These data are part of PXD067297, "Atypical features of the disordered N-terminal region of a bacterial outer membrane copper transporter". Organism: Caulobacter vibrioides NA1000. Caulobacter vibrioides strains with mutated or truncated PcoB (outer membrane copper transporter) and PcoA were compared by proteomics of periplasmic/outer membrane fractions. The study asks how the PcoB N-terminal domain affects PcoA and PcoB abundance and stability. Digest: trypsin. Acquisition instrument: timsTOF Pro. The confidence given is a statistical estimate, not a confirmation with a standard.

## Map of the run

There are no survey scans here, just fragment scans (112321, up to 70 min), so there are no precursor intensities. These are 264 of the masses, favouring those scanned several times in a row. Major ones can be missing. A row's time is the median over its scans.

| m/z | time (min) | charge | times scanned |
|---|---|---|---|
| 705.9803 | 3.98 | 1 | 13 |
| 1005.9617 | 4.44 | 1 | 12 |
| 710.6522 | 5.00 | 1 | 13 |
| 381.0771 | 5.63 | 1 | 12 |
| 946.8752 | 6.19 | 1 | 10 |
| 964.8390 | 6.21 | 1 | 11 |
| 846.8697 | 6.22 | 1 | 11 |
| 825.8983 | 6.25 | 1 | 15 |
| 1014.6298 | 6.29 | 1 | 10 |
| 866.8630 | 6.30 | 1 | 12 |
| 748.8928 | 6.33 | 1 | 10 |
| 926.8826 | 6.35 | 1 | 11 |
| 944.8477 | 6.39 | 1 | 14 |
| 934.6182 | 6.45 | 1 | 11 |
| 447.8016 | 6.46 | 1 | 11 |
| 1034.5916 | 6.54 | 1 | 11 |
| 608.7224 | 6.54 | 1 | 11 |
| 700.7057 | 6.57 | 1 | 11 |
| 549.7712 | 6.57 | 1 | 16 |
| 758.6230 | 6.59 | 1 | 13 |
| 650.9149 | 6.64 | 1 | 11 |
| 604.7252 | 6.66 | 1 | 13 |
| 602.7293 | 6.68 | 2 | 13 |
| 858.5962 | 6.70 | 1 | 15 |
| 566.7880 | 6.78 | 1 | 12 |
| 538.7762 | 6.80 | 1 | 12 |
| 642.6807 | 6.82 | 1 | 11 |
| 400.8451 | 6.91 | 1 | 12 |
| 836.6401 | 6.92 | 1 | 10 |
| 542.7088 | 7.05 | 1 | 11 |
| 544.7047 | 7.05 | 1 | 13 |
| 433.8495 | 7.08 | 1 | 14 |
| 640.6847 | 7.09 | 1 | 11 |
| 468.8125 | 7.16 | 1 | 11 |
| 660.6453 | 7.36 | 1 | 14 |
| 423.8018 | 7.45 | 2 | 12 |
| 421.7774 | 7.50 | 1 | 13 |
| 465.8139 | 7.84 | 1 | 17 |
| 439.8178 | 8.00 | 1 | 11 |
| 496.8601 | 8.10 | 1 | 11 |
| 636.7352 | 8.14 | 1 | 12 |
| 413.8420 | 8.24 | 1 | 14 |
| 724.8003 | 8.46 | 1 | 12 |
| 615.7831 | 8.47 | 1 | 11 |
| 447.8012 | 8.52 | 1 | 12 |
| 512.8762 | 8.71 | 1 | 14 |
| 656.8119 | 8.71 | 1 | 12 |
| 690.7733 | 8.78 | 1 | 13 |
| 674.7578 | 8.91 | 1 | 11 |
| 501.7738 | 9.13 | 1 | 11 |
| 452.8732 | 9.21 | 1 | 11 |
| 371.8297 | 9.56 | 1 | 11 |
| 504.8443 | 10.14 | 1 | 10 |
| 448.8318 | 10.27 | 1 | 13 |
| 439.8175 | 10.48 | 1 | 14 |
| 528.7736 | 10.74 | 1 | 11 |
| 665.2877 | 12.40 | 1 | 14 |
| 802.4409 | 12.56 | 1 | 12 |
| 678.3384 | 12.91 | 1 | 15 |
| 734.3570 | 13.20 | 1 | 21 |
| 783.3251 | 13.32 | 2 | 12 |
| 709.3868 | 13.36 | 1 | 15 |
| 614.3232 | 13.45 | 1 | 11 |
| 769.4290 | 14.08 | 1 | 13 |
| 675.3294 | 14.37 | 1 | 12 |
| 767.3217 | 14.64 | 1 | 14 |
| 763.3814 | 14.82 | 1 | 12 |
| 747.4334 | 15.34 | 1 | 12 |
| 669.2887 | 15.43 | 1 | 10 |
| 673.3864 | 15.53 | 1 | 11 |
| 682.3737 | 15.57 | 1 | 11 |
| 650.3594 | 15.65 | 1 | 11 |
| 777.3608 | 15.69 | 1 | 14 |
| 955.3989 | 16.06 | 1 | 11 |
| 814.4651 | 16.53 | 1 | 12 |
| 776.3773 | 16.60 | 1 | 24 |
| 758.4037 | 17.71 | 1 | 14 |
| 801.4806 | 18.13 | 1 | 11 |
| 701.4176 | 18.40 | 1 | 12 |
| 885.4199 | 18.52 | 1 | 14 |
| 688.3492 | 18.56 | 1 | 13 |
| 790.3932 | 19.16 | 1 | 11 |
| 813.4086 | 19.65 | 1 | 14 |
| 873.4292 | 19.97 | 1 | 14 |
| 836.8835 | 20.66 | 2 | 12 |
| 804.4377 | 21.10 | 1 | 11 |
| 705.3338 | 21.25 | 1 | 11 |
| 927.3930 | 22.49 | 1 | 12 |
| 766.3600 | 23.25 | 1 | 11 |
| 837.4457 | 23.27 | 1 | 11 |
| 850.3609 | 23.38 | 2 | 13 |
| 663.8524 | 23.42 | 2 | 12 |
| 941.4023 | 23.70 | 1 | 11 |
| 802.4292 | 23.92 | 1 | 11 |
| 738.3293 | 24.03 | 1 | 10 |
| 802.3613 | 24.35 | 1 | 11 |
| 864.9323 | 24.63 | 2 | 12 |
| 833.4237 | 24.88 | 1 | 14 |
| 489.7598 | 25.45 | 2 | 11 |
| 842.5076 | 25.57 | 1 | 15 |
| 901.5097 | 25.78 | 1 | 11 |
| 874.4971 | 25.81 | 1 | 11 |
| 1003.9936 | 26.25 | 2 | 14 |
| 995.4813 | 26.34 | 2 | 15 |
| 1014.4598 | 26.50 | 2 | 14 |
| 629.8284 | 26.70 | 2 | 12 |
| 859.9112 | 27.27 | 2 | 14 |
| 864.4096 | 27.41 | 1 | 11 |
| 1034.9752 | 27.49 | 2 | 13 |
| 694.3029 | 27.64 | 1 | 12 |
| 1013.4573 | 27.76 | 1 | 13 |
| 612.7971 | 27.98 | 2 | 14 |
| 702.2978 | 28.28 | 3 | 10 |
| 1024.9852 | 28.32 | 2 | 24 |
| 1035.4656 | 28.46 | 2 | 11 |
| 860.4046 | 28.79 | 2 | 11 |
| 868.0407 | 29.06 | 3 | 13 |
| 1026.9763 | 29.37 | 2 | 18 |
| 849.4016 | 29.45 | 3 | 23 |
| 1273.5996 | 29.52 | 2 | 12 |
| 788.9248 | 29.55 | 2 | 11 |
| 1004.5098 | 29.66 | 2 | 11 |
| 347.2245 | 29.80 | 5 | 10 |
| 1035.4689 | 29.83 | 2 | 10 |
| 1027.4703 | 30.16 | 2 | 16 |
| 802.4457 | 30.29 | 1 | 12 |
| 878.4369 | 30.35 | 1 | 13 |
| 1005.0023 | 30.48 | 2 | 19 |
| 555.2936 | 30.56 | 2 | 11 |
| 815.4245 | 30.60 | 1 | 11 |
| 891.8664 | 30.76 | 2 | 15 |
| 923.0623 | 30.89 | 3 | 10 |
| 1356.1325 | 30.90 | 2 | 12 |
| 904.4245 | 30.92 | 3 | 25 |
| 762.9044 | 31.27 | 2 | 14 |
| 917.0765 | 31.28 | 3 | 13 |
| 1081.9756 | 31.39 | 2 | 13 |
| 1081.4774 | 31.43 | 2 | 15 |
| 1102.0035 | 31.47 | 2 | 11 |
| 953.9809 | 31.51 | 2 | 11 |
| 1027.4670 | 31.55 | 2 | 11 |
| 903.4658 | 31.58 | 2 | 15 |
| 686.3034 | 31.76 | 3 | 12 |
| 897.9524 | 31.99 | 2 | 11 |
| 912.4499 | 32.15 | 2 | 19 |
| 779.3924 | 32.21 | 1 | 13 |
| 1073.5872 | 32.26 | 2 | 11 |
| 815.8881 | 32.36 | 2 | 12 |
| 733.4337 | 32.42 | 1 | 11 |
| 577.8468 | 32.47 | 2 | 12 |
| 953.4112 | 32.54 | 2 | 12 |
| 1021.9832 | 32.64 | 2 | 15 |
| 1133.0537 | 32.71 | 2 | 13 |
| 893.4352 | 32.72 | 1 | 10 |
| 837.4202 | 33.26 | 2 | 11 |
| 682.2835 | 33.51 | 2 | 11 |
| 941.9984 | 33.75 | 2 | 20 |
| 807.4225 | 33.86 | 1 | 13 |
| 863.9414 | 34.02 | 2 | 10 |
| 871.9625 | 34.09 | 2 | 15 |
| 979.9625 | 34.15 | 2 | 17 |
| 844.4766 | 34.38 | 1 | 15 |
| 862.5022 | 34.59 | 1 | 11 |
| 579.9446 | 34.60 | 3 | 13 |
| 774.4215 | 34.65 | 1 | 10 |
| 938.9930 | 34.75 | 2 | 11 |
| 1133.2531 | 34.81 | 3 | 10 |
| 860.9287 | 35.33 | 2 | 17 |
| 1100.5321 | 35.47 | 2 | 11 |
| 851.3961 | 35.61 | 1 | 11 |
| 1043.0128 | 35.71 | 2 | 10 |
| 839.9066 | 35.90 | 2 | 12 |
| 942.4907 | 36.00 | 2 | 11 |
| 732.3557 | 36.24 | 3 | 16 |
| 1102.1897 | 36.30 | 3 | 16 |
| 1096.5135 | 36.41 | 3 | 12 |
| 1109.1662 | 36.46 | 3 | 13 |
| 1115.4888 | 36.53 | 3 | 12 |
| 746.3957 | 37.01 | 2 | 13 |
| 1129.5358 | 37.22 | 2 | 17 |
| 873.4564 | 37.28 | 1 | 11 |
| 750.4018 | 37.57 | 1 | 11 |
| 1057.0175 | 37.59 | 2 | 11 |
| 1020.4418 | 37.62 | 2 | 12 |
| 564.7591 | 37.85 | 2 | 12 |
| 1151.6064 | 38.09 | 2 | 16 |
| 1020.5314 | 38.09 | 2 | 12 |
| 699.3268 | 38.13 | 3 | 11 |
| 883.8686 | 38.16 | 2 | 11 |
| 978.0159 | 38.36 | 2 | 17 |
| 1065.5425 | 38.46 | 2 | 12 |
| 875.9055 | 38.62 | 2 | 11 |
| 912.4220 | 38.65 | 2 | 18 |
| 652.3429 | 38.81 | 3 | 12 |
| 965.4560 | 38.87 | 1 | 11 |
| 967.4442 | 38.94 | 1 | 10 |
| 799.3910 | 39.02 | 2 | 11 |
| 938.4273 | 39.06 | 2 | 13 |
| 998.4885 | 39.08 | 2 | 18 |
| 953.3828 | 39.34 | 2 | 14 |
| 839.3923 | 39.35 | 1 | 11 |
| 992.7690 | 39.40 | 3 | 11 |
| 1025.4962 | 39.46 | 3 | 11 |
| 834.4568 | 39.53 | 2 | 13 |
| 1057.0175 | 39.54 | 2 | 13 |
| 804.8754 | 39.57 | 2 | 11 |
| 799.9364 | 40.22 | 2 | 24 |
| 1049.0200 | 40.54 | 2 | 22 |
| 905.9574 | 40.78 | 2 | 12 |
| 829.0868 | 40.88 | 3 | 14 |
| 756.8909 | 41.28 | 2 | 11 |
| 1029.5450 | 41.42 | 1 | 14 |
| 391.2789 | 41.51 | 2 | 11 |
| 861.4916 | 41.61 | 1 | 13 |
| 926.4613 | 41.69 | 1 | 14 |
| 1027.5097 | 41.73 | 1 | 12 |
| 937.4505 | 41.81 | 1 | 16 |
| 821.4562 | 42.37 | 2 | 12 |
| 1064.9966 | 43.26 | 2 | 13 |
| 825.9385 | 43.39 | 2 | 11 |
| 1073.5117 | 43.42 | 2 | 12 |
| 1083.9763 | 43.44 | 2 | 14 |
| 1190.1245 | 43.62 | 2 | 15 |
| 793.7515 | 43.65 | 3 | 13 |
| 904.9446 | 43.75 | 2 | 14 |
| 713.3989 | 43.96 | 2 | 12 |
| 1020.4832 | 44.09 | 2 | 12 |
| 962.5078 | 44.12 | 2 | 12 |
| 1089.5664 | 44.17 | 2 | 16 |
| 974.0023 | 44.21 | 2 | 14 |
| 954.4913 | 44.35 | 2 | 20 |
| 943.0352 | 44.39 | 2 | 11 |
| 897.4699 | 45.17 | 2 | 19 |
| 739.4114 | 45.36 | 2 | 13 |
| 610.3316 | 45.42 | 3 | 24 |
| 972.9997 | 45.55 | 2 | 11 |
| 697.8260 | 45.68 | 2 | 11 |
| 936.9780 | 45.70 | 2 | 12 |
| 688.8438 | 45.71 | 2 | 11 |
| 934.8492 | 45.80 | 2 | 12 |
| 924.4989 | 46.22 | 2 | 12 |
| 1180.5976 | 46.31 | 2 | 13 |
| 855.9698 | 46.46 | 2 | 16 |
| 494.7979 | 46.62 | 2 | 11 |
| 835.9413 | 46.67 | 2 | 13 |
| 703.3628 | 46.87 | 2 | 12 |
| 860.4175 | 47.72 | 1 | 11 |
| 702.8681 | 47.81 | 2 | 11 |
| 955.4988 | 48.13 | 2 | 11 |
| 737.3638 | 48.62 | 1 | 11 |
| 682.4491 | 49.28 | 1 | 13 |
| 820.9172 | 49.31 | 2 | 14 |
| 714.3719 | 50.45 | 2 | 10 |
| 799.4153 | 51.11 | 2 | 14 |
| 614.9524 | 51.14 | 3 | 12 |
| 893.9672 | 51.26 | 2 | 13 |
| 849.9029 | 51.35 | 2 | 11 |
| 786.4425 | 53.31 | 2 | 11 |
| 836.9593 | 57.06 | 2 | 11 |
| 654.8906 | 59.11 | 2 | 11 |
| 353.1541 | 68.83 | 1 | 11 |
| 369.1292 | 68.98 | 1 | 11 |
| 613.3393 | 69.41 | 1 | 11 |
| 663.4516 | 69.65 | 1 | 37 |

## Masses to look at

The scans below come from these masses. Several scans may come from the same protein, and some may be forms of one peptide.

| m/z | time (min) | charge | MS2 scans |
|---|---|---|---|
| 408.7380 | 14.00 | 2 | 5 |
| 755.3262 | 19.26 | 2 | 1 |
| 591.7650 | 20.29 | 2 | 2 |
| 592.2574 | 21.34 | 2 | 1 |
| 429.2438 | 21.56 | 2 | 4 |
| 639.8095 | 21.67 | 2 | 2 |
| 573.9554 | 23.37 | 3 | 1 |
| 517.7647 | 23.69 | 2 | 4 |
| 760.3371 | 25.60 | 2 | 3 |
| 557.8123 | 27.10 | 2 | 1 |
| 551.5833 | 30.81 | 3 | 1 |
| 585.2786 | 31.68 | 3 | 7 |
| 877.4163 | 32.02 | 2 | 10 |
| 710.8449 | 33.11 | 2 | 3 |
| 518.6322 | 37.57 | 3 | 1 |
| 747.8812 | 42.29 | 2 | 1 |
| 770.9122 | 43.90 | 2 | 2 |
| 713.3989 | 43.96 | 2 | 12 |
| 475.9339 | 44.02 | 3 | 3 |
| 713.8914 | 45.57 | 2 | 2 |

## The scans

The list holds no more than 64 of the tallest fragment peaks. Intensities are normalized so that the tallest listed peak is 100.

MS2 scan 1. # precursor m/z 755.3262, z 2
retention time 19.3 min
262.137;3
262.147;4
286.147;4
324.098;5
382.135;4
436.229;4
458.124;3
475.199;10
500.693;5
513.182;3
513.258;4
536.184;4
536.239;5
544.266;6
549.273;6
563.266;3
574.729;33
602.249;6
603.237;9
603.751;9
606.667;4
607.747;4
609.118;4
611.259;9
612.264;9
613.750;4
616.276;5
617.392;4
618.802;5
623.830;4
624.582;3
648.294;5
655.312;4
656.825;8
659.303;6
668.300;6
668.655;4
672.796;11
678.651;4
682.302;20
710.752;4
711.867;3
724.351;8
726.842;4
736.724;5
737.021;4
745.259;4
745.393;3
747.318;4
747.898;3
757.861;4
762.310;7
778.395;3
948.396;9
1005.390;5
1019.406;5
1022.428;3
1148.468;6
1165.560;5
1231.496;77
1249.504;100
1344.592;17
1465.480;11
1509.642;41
Rank 1: not identified

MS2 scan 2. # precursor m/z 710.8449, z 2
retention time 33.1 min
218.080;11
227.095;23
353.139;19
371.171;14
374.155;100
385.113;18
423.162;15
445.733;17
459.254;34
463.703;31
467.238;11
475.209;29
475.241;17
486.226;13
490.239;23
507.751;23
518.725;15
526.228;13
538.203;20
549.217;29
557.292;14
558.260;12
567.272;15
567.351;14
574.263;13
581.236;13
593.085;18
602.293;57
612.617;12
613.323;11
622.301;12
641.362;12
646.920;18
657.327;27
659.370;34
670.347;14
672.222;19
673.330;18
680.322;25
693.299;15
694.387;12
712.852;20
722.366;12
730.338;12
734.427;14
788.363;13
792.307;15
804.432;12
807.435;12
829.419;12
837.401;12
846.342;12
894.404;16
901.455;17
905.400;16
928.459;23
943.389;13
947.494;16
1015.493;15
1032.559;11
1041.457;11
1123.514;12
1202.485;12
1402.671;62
Rank 1: no reliable match

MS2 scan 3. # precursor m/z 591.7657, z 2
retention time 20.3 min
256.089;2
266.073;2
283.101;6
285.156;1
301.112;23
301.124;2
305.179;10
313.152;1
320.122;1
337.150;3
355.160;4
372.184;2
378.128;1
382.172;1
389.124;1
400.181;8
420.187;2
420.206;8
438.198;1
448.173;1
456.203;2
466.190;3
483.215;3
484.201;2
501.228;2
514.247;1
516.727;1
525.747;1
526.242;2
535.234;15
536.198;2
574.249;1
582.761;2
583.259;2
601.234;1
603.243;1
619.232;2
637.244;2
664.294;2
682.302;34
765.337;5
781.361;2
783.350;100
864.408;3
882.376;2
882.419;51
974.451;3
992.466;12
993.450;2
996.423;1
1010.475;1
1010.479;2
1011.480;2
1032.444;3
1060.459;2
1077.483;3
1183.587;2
Rank 1: DGQVTFDDGTK
Assignment confidence: 0.99
Protein: Cytochrome c1 (CCNA_00507, A0A0H3C704)
What each peak is: y3 +GTK 305.179; y4 +D 420.206; y5 +D 535.234; y6 +F 682.302; y7 +T 783.350; y8 +V 882.419; y9 +Q 1010.479; b3 +DGQ 301.112; b4 +V 400.181; b5 +T 501.228; y6-H2O 664.294; y7-H2O 765.337; y8-H2O 864.408; y9-H2O 992.466; y9-NH3 993.450; b3-H2O 283.101; b4-H2O 382.172; b5-H2O 483.215; b5-NH3 484.201; a4 372.184; p-H2O++ 582.761; p-NH3++ 583.259; int. GQV 285.156; int. FDD 378.128; y9 M+1 1011.480

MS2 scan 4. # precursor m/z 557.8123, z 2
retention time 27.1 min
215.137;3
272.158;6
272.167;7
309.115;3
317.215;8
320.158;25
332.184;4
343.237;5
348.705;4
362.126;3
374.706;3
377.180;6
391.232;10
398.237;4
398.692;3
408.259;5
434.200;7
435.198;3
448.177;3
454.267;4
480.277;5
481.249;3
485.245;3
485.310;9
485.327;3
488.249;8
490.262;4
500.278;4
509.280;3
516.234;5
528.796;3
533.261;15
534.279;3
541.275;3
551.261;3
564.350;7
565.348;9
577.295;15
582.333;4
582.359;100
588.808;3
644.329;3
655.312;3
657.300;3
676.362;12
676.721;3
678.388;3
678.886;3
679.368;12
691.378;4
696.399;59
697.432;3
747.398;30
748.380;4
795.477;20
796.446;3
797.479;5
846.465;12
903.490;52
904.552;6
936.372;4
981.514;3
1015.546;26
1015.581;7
Rank 1: VGYVNPPAGLK
Assignment confidence: 0.99
Protein: Cytochrome c1 (CCNA_00507, A0A0H3C704)
What each peak is: y3 +GLK 317.215; y5 +PA 485.310; y6 +P 582.359; y7 +N 696.399; y7++ 348.705; y8 +V 795.477; y8++ 398.237; y10 +GY 1015.546; b3 +VGY 320.158; b5 +VN 533.261; y7-NH3 679.368; b5-NH3 516.234; int. YVN 377.180; int. GYVN 434.200

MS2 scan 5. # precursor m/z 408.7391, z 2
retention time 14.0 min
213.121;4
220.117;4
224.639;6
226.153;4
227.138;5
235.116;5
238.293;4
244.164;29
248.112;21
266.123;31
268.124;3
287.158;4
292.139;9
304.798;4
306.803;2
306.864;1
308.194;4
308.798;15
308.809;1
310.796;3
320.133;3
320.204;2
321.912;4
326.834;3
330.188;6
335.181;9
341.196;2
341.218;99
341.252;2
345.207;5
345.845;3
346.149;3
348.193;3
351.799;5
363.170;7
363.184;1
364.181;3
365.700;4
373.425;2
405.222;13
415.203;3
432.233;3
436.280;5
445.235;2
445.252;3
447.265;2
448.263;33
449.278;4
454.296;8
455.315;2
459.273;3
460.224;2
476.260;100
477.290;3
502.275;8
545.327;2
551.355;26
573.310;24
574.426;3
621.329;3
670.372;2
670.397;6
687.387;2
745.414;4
Rank 1: AGHPLPPK
Assignment confidence: 0.95
Protein: Cytochrome c1 (CCNA_00507, A0A0H3C704)
What each peak is: y2 +PK 244.164; y3 +P 341.218; y4 +L 454.296; y5 +P 551.355; b3 +AGH 266.123; b4 +P 363.184; b5 +L 476.260; b6 +P 573.310; b6++ 287.158; b7 +P 670.372; y2-H2O 226.153; y2-NH3 227.138; b3-H2O 248.112; a4 335.181; a5 448.263; int. HP 235.116; int. GHP 292.139; int. PLP 308.194; int. GHPL 405.222; int. HPLP 445.252

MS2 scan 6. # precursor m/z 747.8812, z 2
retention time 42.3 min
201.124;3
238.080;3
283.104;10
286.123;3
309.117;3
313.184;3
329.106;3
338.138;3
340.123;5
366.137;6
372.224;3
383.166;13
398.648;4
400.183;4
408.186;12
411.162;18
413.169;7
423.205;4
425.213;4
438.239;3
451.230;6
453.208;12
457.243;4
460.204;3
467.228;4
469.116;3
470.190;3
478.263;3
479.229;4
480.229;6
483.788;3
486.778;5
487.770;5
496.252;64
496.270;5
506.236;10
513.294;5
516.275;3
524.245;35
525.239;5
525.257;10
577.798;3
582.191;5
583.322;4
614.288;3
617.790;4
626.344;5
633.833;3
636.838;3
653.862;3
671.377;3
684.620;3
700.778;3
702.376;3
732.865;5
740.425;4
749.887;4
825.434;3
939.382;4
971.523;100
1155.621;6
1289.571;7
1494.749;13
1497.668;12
Rank 1: unknown

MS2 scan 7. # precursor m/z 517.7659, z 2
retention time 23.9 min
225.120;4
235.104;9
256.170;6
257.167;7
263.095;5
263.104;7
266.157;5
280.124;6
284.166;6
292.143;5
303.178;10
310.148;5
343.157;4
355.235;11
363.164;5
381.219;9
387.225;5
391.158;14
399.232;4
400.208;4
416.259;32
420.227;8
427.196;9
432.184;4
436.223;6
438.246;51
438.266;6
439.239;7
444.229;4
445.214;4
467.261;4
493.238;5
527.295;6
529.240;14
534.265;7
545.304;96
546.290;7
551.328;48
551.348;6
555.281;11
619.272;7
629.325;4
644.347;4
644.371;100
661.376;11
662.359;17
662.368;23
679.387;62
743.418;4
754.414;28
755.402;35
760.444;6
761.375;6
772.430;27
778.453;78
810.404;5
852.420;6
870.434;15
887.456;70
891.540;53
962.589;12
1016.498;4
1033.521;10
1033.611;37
Rank 1: FDQVQ(+0.98)LQR
Assignment confidence: 0.99
Protein: Cytochrome c1 (CCNA_00507, A0A0H3C704)
What each peak is: y2 +QR 303.178; y3 +L 416.259; y4 +Q(+0.98) 545.304; y5 +V 644.371; y6 +Q 772.430; y7 +D 887.456; y7++ 444.229; b2 +FD 263.104; b3 +Q 391.158; b5 +VQ(+0.98) 619.272; y3-NH3 399.232; y4-H2O 527.295; y6-NH3 755.402; y7-NH3 870.434; a2 235.104; a3 363.164

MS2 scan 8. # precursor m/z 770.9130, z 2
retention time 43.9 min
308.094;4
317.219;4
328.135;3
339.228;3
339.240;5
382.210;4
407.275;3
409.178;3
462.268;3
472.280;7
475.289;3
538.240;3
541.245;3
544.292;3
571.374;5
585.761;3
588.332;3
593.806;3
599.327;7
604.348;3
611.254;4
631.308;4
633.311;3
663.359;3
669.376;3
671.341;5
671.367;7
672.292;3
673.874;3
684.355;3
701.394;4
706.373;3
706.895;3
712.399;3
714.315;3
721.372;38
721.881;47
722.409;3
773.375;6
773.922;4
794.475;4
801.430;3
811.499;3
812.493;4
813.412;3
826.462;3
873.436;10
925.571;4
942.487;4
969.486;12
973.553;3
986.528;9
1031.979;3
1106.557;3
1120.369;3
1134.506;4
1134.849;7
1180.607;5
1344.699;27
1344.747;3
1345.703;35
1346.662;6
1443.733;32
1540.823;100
Rank 1: VPPGGFIAMAQPLKD
Assignment confidence: 0.60
Protein: Cytochrome c1 (CCNA_00507, A0A0H3C704), if the peptide is right
What each peak is: y4 472.280; y6 +AQ 671.367; y8 +AM 873.436; y9 +I 986.528; y13 1344.699; y14++ +P 721.372; y9-NH3 969.486; y13 M+1 1345.703

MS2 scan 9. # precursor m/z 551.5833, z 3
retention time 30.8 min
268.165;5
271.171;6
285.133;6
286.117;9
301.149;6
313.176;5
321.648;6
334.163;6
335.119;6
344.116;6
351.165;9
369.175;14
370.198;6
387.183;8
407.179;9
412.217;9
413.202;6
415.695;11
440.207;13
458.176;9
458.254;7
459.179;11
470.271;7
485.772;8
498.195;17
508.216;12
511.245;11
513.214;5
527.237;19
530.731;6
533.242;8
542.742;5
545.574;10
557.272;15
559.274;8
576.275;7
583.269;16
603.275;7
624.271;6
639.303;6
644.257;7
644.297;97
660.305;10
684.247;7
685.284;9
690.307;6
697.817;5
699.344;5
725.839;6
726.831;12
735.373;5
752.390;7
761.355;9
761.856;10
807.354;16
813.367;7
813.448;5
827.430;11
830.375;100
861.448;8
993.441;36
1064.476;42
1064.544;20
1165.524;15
Rank 1: MAGDLTAYWSGSHEK
Assignment confidence: 0.99
Protein: Cytochrome c1 (CCNA_00507, A0A0H3C704)
What each peak is: y5 557.272; y6 +S 644.297; y7 +W 830.375; y7++ 415.695; y8 +Y 993.441; y9 +A 1064.476; y10 +T 1165.524; y10++ 583.269; y13++ +GDL 725.839; y14++ +A 761.355; b7 660.305; y7-NH3 813.367; y7-NH3++ 407.179; p-H2O+++ 545.574; y14++ M+1 761.856

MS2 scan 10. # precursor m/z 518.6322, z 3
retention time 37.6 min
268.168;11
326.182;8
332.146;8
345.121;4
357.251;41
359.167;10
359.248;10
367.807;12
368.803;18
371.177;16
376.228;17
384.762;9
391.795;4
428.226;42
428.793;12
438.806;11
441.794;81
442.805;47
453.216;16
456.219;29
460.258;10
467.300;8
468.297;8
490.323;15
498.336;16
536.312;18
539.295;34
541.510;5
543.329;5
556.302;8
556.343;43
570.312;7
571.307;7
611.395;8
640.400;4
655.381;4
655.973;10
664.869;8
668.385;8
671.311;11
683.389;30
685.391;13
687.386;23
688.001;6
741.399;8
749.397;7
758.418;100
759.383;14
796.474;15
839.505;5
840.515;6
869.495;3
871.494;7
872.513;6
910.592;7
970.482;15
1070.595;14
Rank 1: KVPPGGFIAMAQPLK
Assignment confidence: 0.90
Protein: Cytochrome c1 (CCNA_00507, A0A0H3C704)
What each peak is: y3 +PLK 357.251; y5 +AQ 556.343; y6 +M 687.386; y7 +A 758.418; y8 +I 871.494; b6 536.312; b7 +F 683.389; b8 +I 796.474; y4-H2O 467.300; y7-NH3 741.399

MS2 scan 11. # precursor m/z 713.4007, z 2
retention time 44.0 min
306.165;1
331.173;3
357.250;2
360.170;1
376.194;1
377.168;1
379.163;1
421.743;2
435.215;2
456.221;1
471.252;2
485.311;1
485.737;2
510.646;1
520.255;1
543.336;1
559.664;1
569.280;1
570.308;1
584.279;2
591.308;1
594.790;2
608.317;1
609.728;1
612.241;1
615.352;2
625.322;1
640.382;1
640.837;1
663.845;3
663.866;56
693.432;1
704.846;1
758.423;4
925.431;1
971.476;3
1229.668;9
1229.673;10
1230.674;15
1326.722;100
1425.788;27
Rank 1: VPPGGFIAMAQPLK
Assignment confidence: 0.90
Protein: Cytochrome c1 (CCNA_00507, A0A0H3C704)
What each peak is: y3 +PLK 357.250; y4 +Q 485.311; y7 +AMA 758.423; y12 1229.673; y13 +P 1326.722; y13++ 663.866; p 1425.788

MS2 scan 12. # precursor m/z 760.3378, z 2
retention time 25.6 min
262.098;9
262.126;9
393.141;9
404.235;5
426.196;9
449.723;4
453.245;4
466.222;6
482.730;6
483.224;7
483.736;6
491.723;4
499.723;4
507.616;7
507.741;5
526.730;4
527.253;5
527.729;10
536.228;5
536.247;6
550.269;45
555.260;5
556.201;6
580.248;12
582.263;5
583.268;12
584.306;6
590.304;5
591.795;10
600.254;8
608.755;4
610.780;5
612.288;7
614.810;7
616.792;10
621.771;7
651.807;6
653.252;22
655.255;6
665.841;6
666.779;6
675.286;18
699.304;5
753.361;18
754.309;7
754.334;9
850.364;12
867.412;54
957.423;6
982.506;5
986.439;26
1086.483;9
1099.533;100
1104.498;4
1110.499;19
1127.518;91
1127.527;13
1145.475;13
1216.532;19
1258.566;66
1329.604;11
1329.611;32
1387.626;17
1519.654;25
Rank 1: IGPGQHYNPYMAGD
Assignment confidence: 0.99
Protein: Cytochrome c1 (CCNA_00507, A0A0H3C704)
What each peak is: y3 +AGD 262.098; y4 +M 393.141; y5 +Y 556.201; y6 +P 653.252; y12++ 675.286; b5 453.245; b6 +H 590.304; b7 +Y 753.361; b8 +N 867.412; b9++ +P 482.730; b10 +Y 1127.527; b11 +M 1258.566; b12 +A 1329.604; y12-NH3++ 666.779; b10-NH3 1110.499; b10-H2O++ 555.260; a10 1099.533; p 1519.654

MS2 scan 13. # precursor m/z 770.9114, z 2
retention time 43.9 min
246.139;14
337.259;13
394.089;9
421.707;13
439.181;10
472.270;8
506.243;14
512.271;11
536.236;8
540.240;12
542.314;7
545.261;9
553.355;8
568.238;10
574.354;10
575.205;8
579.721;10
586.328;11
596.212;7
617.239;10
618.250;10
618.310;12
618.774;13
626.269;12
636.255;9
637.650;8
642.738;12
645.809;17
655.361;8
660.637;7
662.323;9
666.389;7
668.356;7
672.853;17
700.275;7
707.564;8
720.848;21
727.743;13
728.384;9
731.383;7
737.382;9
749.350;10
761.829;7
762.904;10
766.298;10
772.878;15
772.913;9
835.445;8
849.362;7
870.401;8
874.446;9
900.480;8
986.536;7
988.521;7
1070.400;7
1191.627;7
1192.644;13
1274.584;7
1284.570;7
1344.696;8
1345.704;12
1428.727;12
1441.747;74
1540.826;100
Rank 1: VPPGGFIAMAQPLKD
Assignment confidence: 0.70
Protein: Cytochrome c1 (CCNA_00507, A0A0H3C704), if the peptide is right
What each peak is: y9 986.536; y13 1344.696; y13++ 672.853; y14 +P 1441.747; p 1540.826; y13 M+1 1345.704

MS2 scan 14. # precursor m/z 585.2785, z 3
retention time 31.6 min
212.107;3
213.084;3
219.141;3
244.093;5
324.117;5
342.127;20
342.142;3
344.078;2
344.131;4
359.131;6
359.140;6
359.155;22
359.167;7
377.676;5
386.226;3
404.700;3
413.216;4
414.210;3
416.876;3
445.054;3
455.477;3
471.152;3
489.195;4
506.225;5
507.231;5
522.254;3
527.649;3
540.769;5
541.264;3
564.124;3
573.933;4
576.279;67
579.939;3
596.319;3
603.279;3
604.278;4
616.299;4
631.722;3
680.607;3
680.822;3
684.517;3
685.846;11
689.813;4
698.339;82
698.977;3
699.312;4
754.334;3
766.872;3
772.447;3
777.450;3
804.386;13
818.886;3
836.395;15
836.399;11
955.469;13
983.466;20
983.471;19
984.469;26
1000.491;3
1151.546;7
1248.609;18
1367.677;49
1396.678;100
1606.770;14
Rank 1: RPATSADHFPAPFPNE
Assignment confidence: 0.90
Protein: Cytochrome c1 (CCNA_00507, A0A0H3C704)
What each peak is: y3 +PNE 359.155; y4 +F 506.225; y5 +P 603.279; b8 836.399; b9 +F 983.471; b10++ +P 540.769; b11 +A 1151.546; b11++ 576.279; b12 +P 1248.609; b13++ +F 698.339; b15 +PN 1606.770; y2-H2O 244.093; y3-NH3 342.127; y4-NH3 489.195; y7-NH3 754.334; b12-NH3++ 616.299; a9 955.469; int. FPAP 413.216

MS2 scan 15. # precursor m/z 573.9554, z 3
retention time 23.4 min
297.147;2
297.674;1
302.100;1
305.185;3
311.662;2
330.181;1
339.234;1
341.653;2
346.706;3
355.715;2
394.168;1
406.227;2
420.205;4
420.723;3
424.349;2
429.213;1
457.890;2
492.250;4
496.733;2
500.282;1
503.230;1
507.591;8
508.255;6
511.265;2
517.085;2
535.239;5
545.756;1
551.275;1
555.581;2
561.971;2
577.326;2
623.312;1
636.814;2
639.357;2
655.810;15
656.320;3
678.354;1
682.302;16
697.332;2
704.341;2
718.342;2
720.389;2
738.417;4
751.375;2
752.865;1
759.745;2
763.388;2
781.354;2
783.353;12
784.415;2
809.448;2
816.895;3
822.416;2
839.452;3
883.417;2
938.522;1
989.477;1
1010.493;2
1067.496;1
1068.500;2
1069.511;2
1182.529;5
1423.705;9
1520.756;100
Against scan 3, this peptide measures about 537.33 Da heavier. Shared peaks include that scan's y3, y4, y5, y6, y7 and y9.
Rank 1: AQPLKDGQVTFDDGTK
Assignment confidence: 0.99
Protein: Cytochrome c1 (CCNA_00507, A0A0H3C704)
What each peak is: y3 +GTK 305.185; y4 +D 420.205; y5 +D 535.239; y6 +F 682.302; y6++ 341.653; y7 +T 783.353; y9 +QV 1010.493; y10 +G 1067.496; y11 +D 1182.529; y12++ +K 655.810; y13 +L 1423.705; y14 +P 1520.756; y14+++ 507.591; y9-H2O++ 496.733; b10-NH3++ 511.265; y10 M+1 1068.500

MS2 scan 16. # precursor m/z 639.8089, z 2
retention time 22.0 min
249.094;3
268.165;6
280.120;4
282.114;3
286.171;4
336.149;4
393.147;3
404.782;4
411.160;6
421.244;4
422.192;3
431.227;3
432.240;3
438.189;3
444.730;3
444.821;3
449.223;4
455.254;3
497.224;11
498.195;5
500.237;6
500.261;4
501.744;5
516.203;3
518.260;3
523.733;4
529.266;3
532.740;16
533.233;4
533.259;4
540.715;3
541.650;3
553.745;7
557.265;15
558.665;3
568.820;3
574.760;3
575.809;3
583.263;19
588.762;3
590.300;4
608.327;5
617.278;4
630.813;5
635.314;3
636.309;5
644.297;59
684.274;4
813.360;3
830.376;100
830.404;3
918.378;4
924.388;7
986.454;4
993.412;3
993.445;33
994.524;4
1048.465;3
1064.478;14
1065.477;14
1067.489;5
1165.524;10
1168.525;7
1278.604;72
Compared with scan 9, this peptide measures about 374.12 Da lighter. The peaks in common include that scan's y5, y6, y7, y8, y9, y10 and y10++. Shifted by that mass: that scan's b7 to 286.171 (b3 here).
Rank 1: LTAYWSGSHEK
Assignment confidence: 0.99
Protein: Cytochrome c1 (CCNA_00507, A0A0H3C704)
What each peak is: y4 500.237; y5 +G 557.265; y6 +S 644.297; y7 +W 830.376; y8 +Y 993.445; y8++ 497.224; y9 +A 1064.478; y9++ 532.740; y10 +T 1165.524; y10++ 583.263; b3 +LTA 286.171; b5 +YW 635.314; y7-NH3 813.360; y9-H2O++ 523.733; y10-NH3++ 574.760; b3-H2O 268.165; b4-H2O 431.227; p-H2O++ 630.813; p 1278.604; int. GSHE 411.160; y9 M+1 1065.477

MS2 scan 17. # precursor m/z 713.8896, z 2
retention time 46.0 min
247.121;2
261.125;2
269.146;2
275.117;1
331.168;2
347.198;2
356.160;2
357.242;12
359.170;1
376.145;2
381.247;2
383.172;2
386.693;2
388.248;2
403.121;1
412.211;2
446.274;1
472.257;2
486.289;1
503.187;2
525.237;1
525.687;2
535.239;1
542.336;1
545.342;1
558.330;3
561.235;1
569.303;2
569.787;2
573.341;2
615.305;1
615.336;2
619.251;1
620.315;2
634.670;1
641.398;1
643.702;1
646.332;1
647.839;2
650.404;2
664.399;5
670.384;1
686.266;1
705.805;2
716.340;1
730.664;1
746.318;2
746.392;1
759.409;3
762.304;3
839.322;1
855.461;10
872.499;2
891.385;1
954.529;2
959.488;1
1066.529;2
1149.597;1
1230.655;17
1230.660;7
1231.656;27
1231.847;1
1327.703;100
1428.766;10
Rank 1: no reliable match

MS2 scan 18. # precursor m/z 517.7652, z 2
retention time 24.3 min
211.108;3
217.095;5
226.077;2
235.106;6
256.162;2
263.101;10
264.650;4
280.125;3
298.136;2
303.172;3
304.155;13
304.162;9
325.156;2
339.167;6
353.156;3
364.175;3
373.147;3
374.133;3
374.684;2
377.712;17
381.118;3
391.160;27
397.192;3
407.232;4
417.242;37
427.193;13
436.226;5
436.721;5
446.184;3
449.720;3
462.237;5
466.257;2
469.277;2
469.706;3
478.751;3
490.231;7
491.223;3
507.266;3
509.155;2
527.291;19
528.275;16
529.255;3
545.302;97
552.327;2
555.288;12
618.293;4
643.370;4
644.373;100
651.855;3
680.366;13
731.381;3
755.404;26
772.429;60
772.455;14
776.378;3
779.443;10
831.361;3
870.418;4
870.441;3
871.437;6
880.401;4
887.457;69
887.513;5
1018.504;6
The same precursor as scan 7 and at about the same time. A modification may sit on another residue here, which would move the fragments between the two sites. The peaks in common include scan 7's b2, b3, y4, y5, y6 and y7.
Rank 1: FDQVQLQ(+0.98)R
Assignment confidence: 0.99
Protein: Cytochrome c1 (CCNA_00507, A0A0H3C704)
What each peak is: y2 +Q(+0.98)R 304.162; y3 +L 417.242; y4 +Q 545.302; y5 +V 644.373; y6 +Q 772.429; y7 +D 887.457; b2 +FD 263.101; b3 +Q 391.160; b4 +V 490.231; b5 +Q 618.293; b6 +L 731.381; y4-H2O 527.291; y4-NH3 528.275; y6-NH3 755.404; y7-NH3 870.441; b3-H2O 373.147; b3-NH3 374.133; a2 235.106; a4 462.237; int. QVQL 469.277

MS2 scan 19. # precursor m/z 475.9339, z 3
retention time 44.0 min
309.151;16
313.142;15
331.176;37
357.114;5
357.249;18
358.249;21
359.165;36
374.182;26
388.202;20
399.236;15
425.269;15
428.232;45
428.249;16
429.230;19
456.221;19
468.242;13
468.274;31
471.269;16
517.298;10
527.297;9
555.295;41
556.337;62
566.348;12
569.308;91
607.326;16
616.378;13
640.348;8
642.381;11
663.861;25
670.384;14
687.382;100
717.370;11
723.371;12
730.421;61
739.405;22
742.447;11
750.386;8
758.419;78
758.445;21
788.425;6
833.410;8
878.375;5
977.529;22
The same neutral mass as scan 11, in a different charge state and at about the same time. Recurring here: scan 11's y3, y7 and y13++.
Rank 1: VPPGGFIAMAQPLK
Assignment confidence: 0.90
Protein: Cytochrome c1 (CCNA_00507, A0A0H3C704)
What each peak is: y3 +PLK 357.249; y5 +AQ 556.337; y6 +M 687.382; y7 +A 758.419; y13++ 663.861; b6 555.295; b8 +IA 739.405; y4-NH3 468.274; a6 527.297; int. PPGGF 456.221; int. PPGGFI 569.308

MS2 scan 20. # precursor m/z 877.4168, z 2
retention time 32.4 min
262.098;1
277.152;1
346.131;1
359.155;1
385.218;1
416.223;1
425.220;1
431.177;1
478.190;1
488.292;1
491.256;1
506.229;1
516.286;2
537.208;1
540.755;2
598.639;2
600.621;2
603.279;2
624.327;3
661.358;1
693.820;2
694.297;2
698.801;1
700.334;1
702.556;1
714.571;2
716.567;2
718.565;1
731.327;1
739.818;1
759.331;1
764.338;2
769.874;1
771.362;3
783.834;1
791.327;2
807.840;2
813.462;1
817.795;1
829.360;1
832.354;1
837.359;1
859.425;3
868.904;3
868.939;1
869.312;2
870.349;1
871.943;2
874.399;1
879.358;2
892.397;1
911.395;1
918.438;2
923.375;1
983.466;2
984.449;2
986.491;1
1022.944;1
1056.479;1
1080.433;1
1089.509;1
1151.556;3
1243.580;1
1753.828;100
Same neutral mass as scan 14, at another charge. Recurring here: scan 14's b9, b10++, b11, y3, y4 and y5.
Rank 1: RPATSADHFPAPFPNE
Assignment confidence: 0.80
Protein: Cytochrome c1 (CCNA_00507, A0A0H3C704), if the peptide is right
What each peak is: y2 +NE 262.098; y3 +P 359.155; y4 +F 506.229; y5 +P 603.279; y7 +PA 771.362; y8 +F 918.438; b9 983.466; b10++ +P 540.755; b11 +A 1151.556; p-NH3++ 868.904; p 1753.828

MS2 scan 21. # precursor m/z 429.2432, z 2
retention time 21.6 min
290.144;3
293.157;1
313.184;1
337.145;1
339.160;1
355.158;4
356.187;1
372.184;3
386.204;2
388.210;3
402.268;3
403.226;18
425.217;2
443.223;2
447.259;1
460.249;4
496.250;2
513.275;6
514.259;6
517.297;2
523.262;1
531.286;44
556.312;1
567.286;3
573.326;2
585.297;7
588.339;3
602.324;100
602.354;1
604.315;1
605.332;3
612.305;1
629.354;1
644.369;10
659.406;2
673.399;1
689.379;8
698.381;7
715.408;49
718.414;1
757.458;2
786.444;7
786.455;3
Rank 1: AAIAAGIDR
Assignment confidence: 0.99
Protein: Tyrosine recombinase XerD (xerD, Q9A437)
What each peak is: y2 +DR 290.144; y3 +I 403.226; y4 +G 460.249; y5 +A 531.286; y6 +A 602.324; y7 +I 715.408; y8 +A 786.444; y3-NH3 386.204; y4-NH3 443.223; y5-H2O 513.275; y5-NH3 514.259; y6-NH3 585.297; y7-NH3 698.381; int. IAAG 313.184

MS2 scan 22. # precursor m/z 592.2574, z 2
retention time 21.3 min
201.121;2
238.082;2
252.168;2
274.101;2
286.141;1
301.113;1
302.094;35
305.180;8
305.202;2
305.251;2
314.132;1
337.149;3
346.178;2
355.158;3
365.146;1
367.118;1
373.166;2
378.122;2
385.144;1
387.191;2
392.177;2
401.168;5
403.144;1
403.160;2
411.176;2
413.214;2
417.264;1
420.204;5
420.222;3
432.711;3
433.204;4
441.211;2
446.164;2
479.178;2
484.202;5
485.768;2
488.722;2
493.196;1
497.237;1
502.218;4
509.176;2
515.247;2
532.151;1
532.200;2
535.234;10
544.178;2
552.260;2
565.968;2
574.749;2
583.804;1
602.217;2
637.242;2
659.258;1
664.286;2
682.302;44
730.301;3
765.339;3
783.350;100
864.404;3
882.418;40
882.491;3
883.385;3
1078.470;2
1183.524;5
Compared with scan 3, this peptide measures about 0.98 Da heavier. Recurring here: scan 3's y3, y4, y5, y6, y7 and y8. Shifted by that mass: scan 3's b3 to 302.094, b4 to 401.168, b5 to 502.218.
Rank 1: DGQ(+0.98)VTFDDGTK
Assignment confidence: 0.95
Protein: Cytochrome c1 (CCNA_00507, A0A0H3C704)
What each peak is: y3 +GTK 305.180; y4 +D 420.204; y5 +D 535.234; y6 +F 682.302; y7 +T 783.350; y7++ 392.177; y8 +V 882.418; b3 +DGQ(+0.98) 302.094; b4 +V 401.168; b5 +T 502.218; y6-H2O 664.286; y7-H2O 765.339; y8-H2O 864.404; y8-H2O++ 432.711; y8-NH3++ 433.204; y9-H2O++ 497.237; b5-H2O 484.202; a3 274.101; int. VT 201.121; int. GQ(+0.98)V 286.141; int. TFDD 479.178

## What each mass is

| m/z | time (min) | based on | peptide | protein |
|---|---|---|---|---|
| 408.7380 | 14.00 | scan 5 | AGHPLPPK | Cytochrome c1 (A0A0H3C704) |
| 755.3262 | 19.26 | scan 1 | unknown | - |
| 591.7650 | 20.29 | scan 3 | DGQVTFDDGTK | Cytochrome c1 (A0A0H3C704) |
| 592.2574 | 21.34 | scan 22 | DGQ(+0.98)VTFDDGTK | Cytochrome c1 (A0A0H3C704) |
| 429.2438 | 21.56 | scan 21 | AAIAAGIDR | xerD |
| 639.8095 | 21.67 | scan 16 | LTAYWSGSHEK | Cytochrome c1 (A0A0H3C704) |
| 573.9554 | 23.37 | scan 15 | AQPLKDGQVTFDDGTK | Cytochrome c1 (A0A0H3C704) |
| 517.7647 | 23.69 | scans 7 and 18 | FDQVQ(+0.98)LQR | Cytochrome c1 (A0A0H3C704) |
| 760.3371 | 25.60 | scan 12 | IGPGQHYNPYMAGD | Cytochrome c1 (A0A0H3C704) |
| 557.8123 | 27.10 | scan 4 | VGYVNPPAGLK | Cytochrome c1 (A0A0H3C704) |
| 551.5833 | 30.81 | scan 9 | MAGDLTAYWSGSHEK | Cytochrome c1 (A0A0H3C704) |
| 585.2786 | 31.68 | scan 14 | RPATSADHFPAPFPNE | Cytochrome c1 (A0A0H3C704) |
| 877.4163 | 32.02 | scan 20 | RPATSADHFPAPFPNE (uncertain) | Cytochrome c1 (A0A0H3C704), if the peptide is right |
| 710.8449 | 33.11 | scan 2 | unknown | - |
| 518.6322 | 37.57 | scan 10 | KVPPGGFIAMAQPLK | Cytochrome c1 (A0A0H3C704) |
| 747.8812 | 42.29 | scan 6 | unknown | - |
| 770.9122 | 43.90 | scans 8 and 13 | VPPGGFIAMAQPLKD (uncertain) | Cytochrome c1 (A0A0H3C704), if the peptide is right |
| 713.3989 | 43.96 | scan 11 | VPPGGFIAMAQPLK | Cytochrome c1 (A0A0H3C704) |
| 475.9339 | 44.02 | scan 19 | VPPGGFIAMAQPLK | Cytochrome c1 (A0A0H3C704) |
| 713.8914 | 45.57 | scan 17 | unknown | - |

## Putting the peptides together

- Scans 3, 4, 5, 7, 9, 10, 11, 12, 14, 15, 16, 18, 19 and 22: 11 peptides of Cytochrome c1 (CCNA_00507, A0A0H3C704). These scans cover residues 23-30, 43-50, 116-131 and 165-225 of its 281 residues. Scans 8, 13 and 20 may belong here too.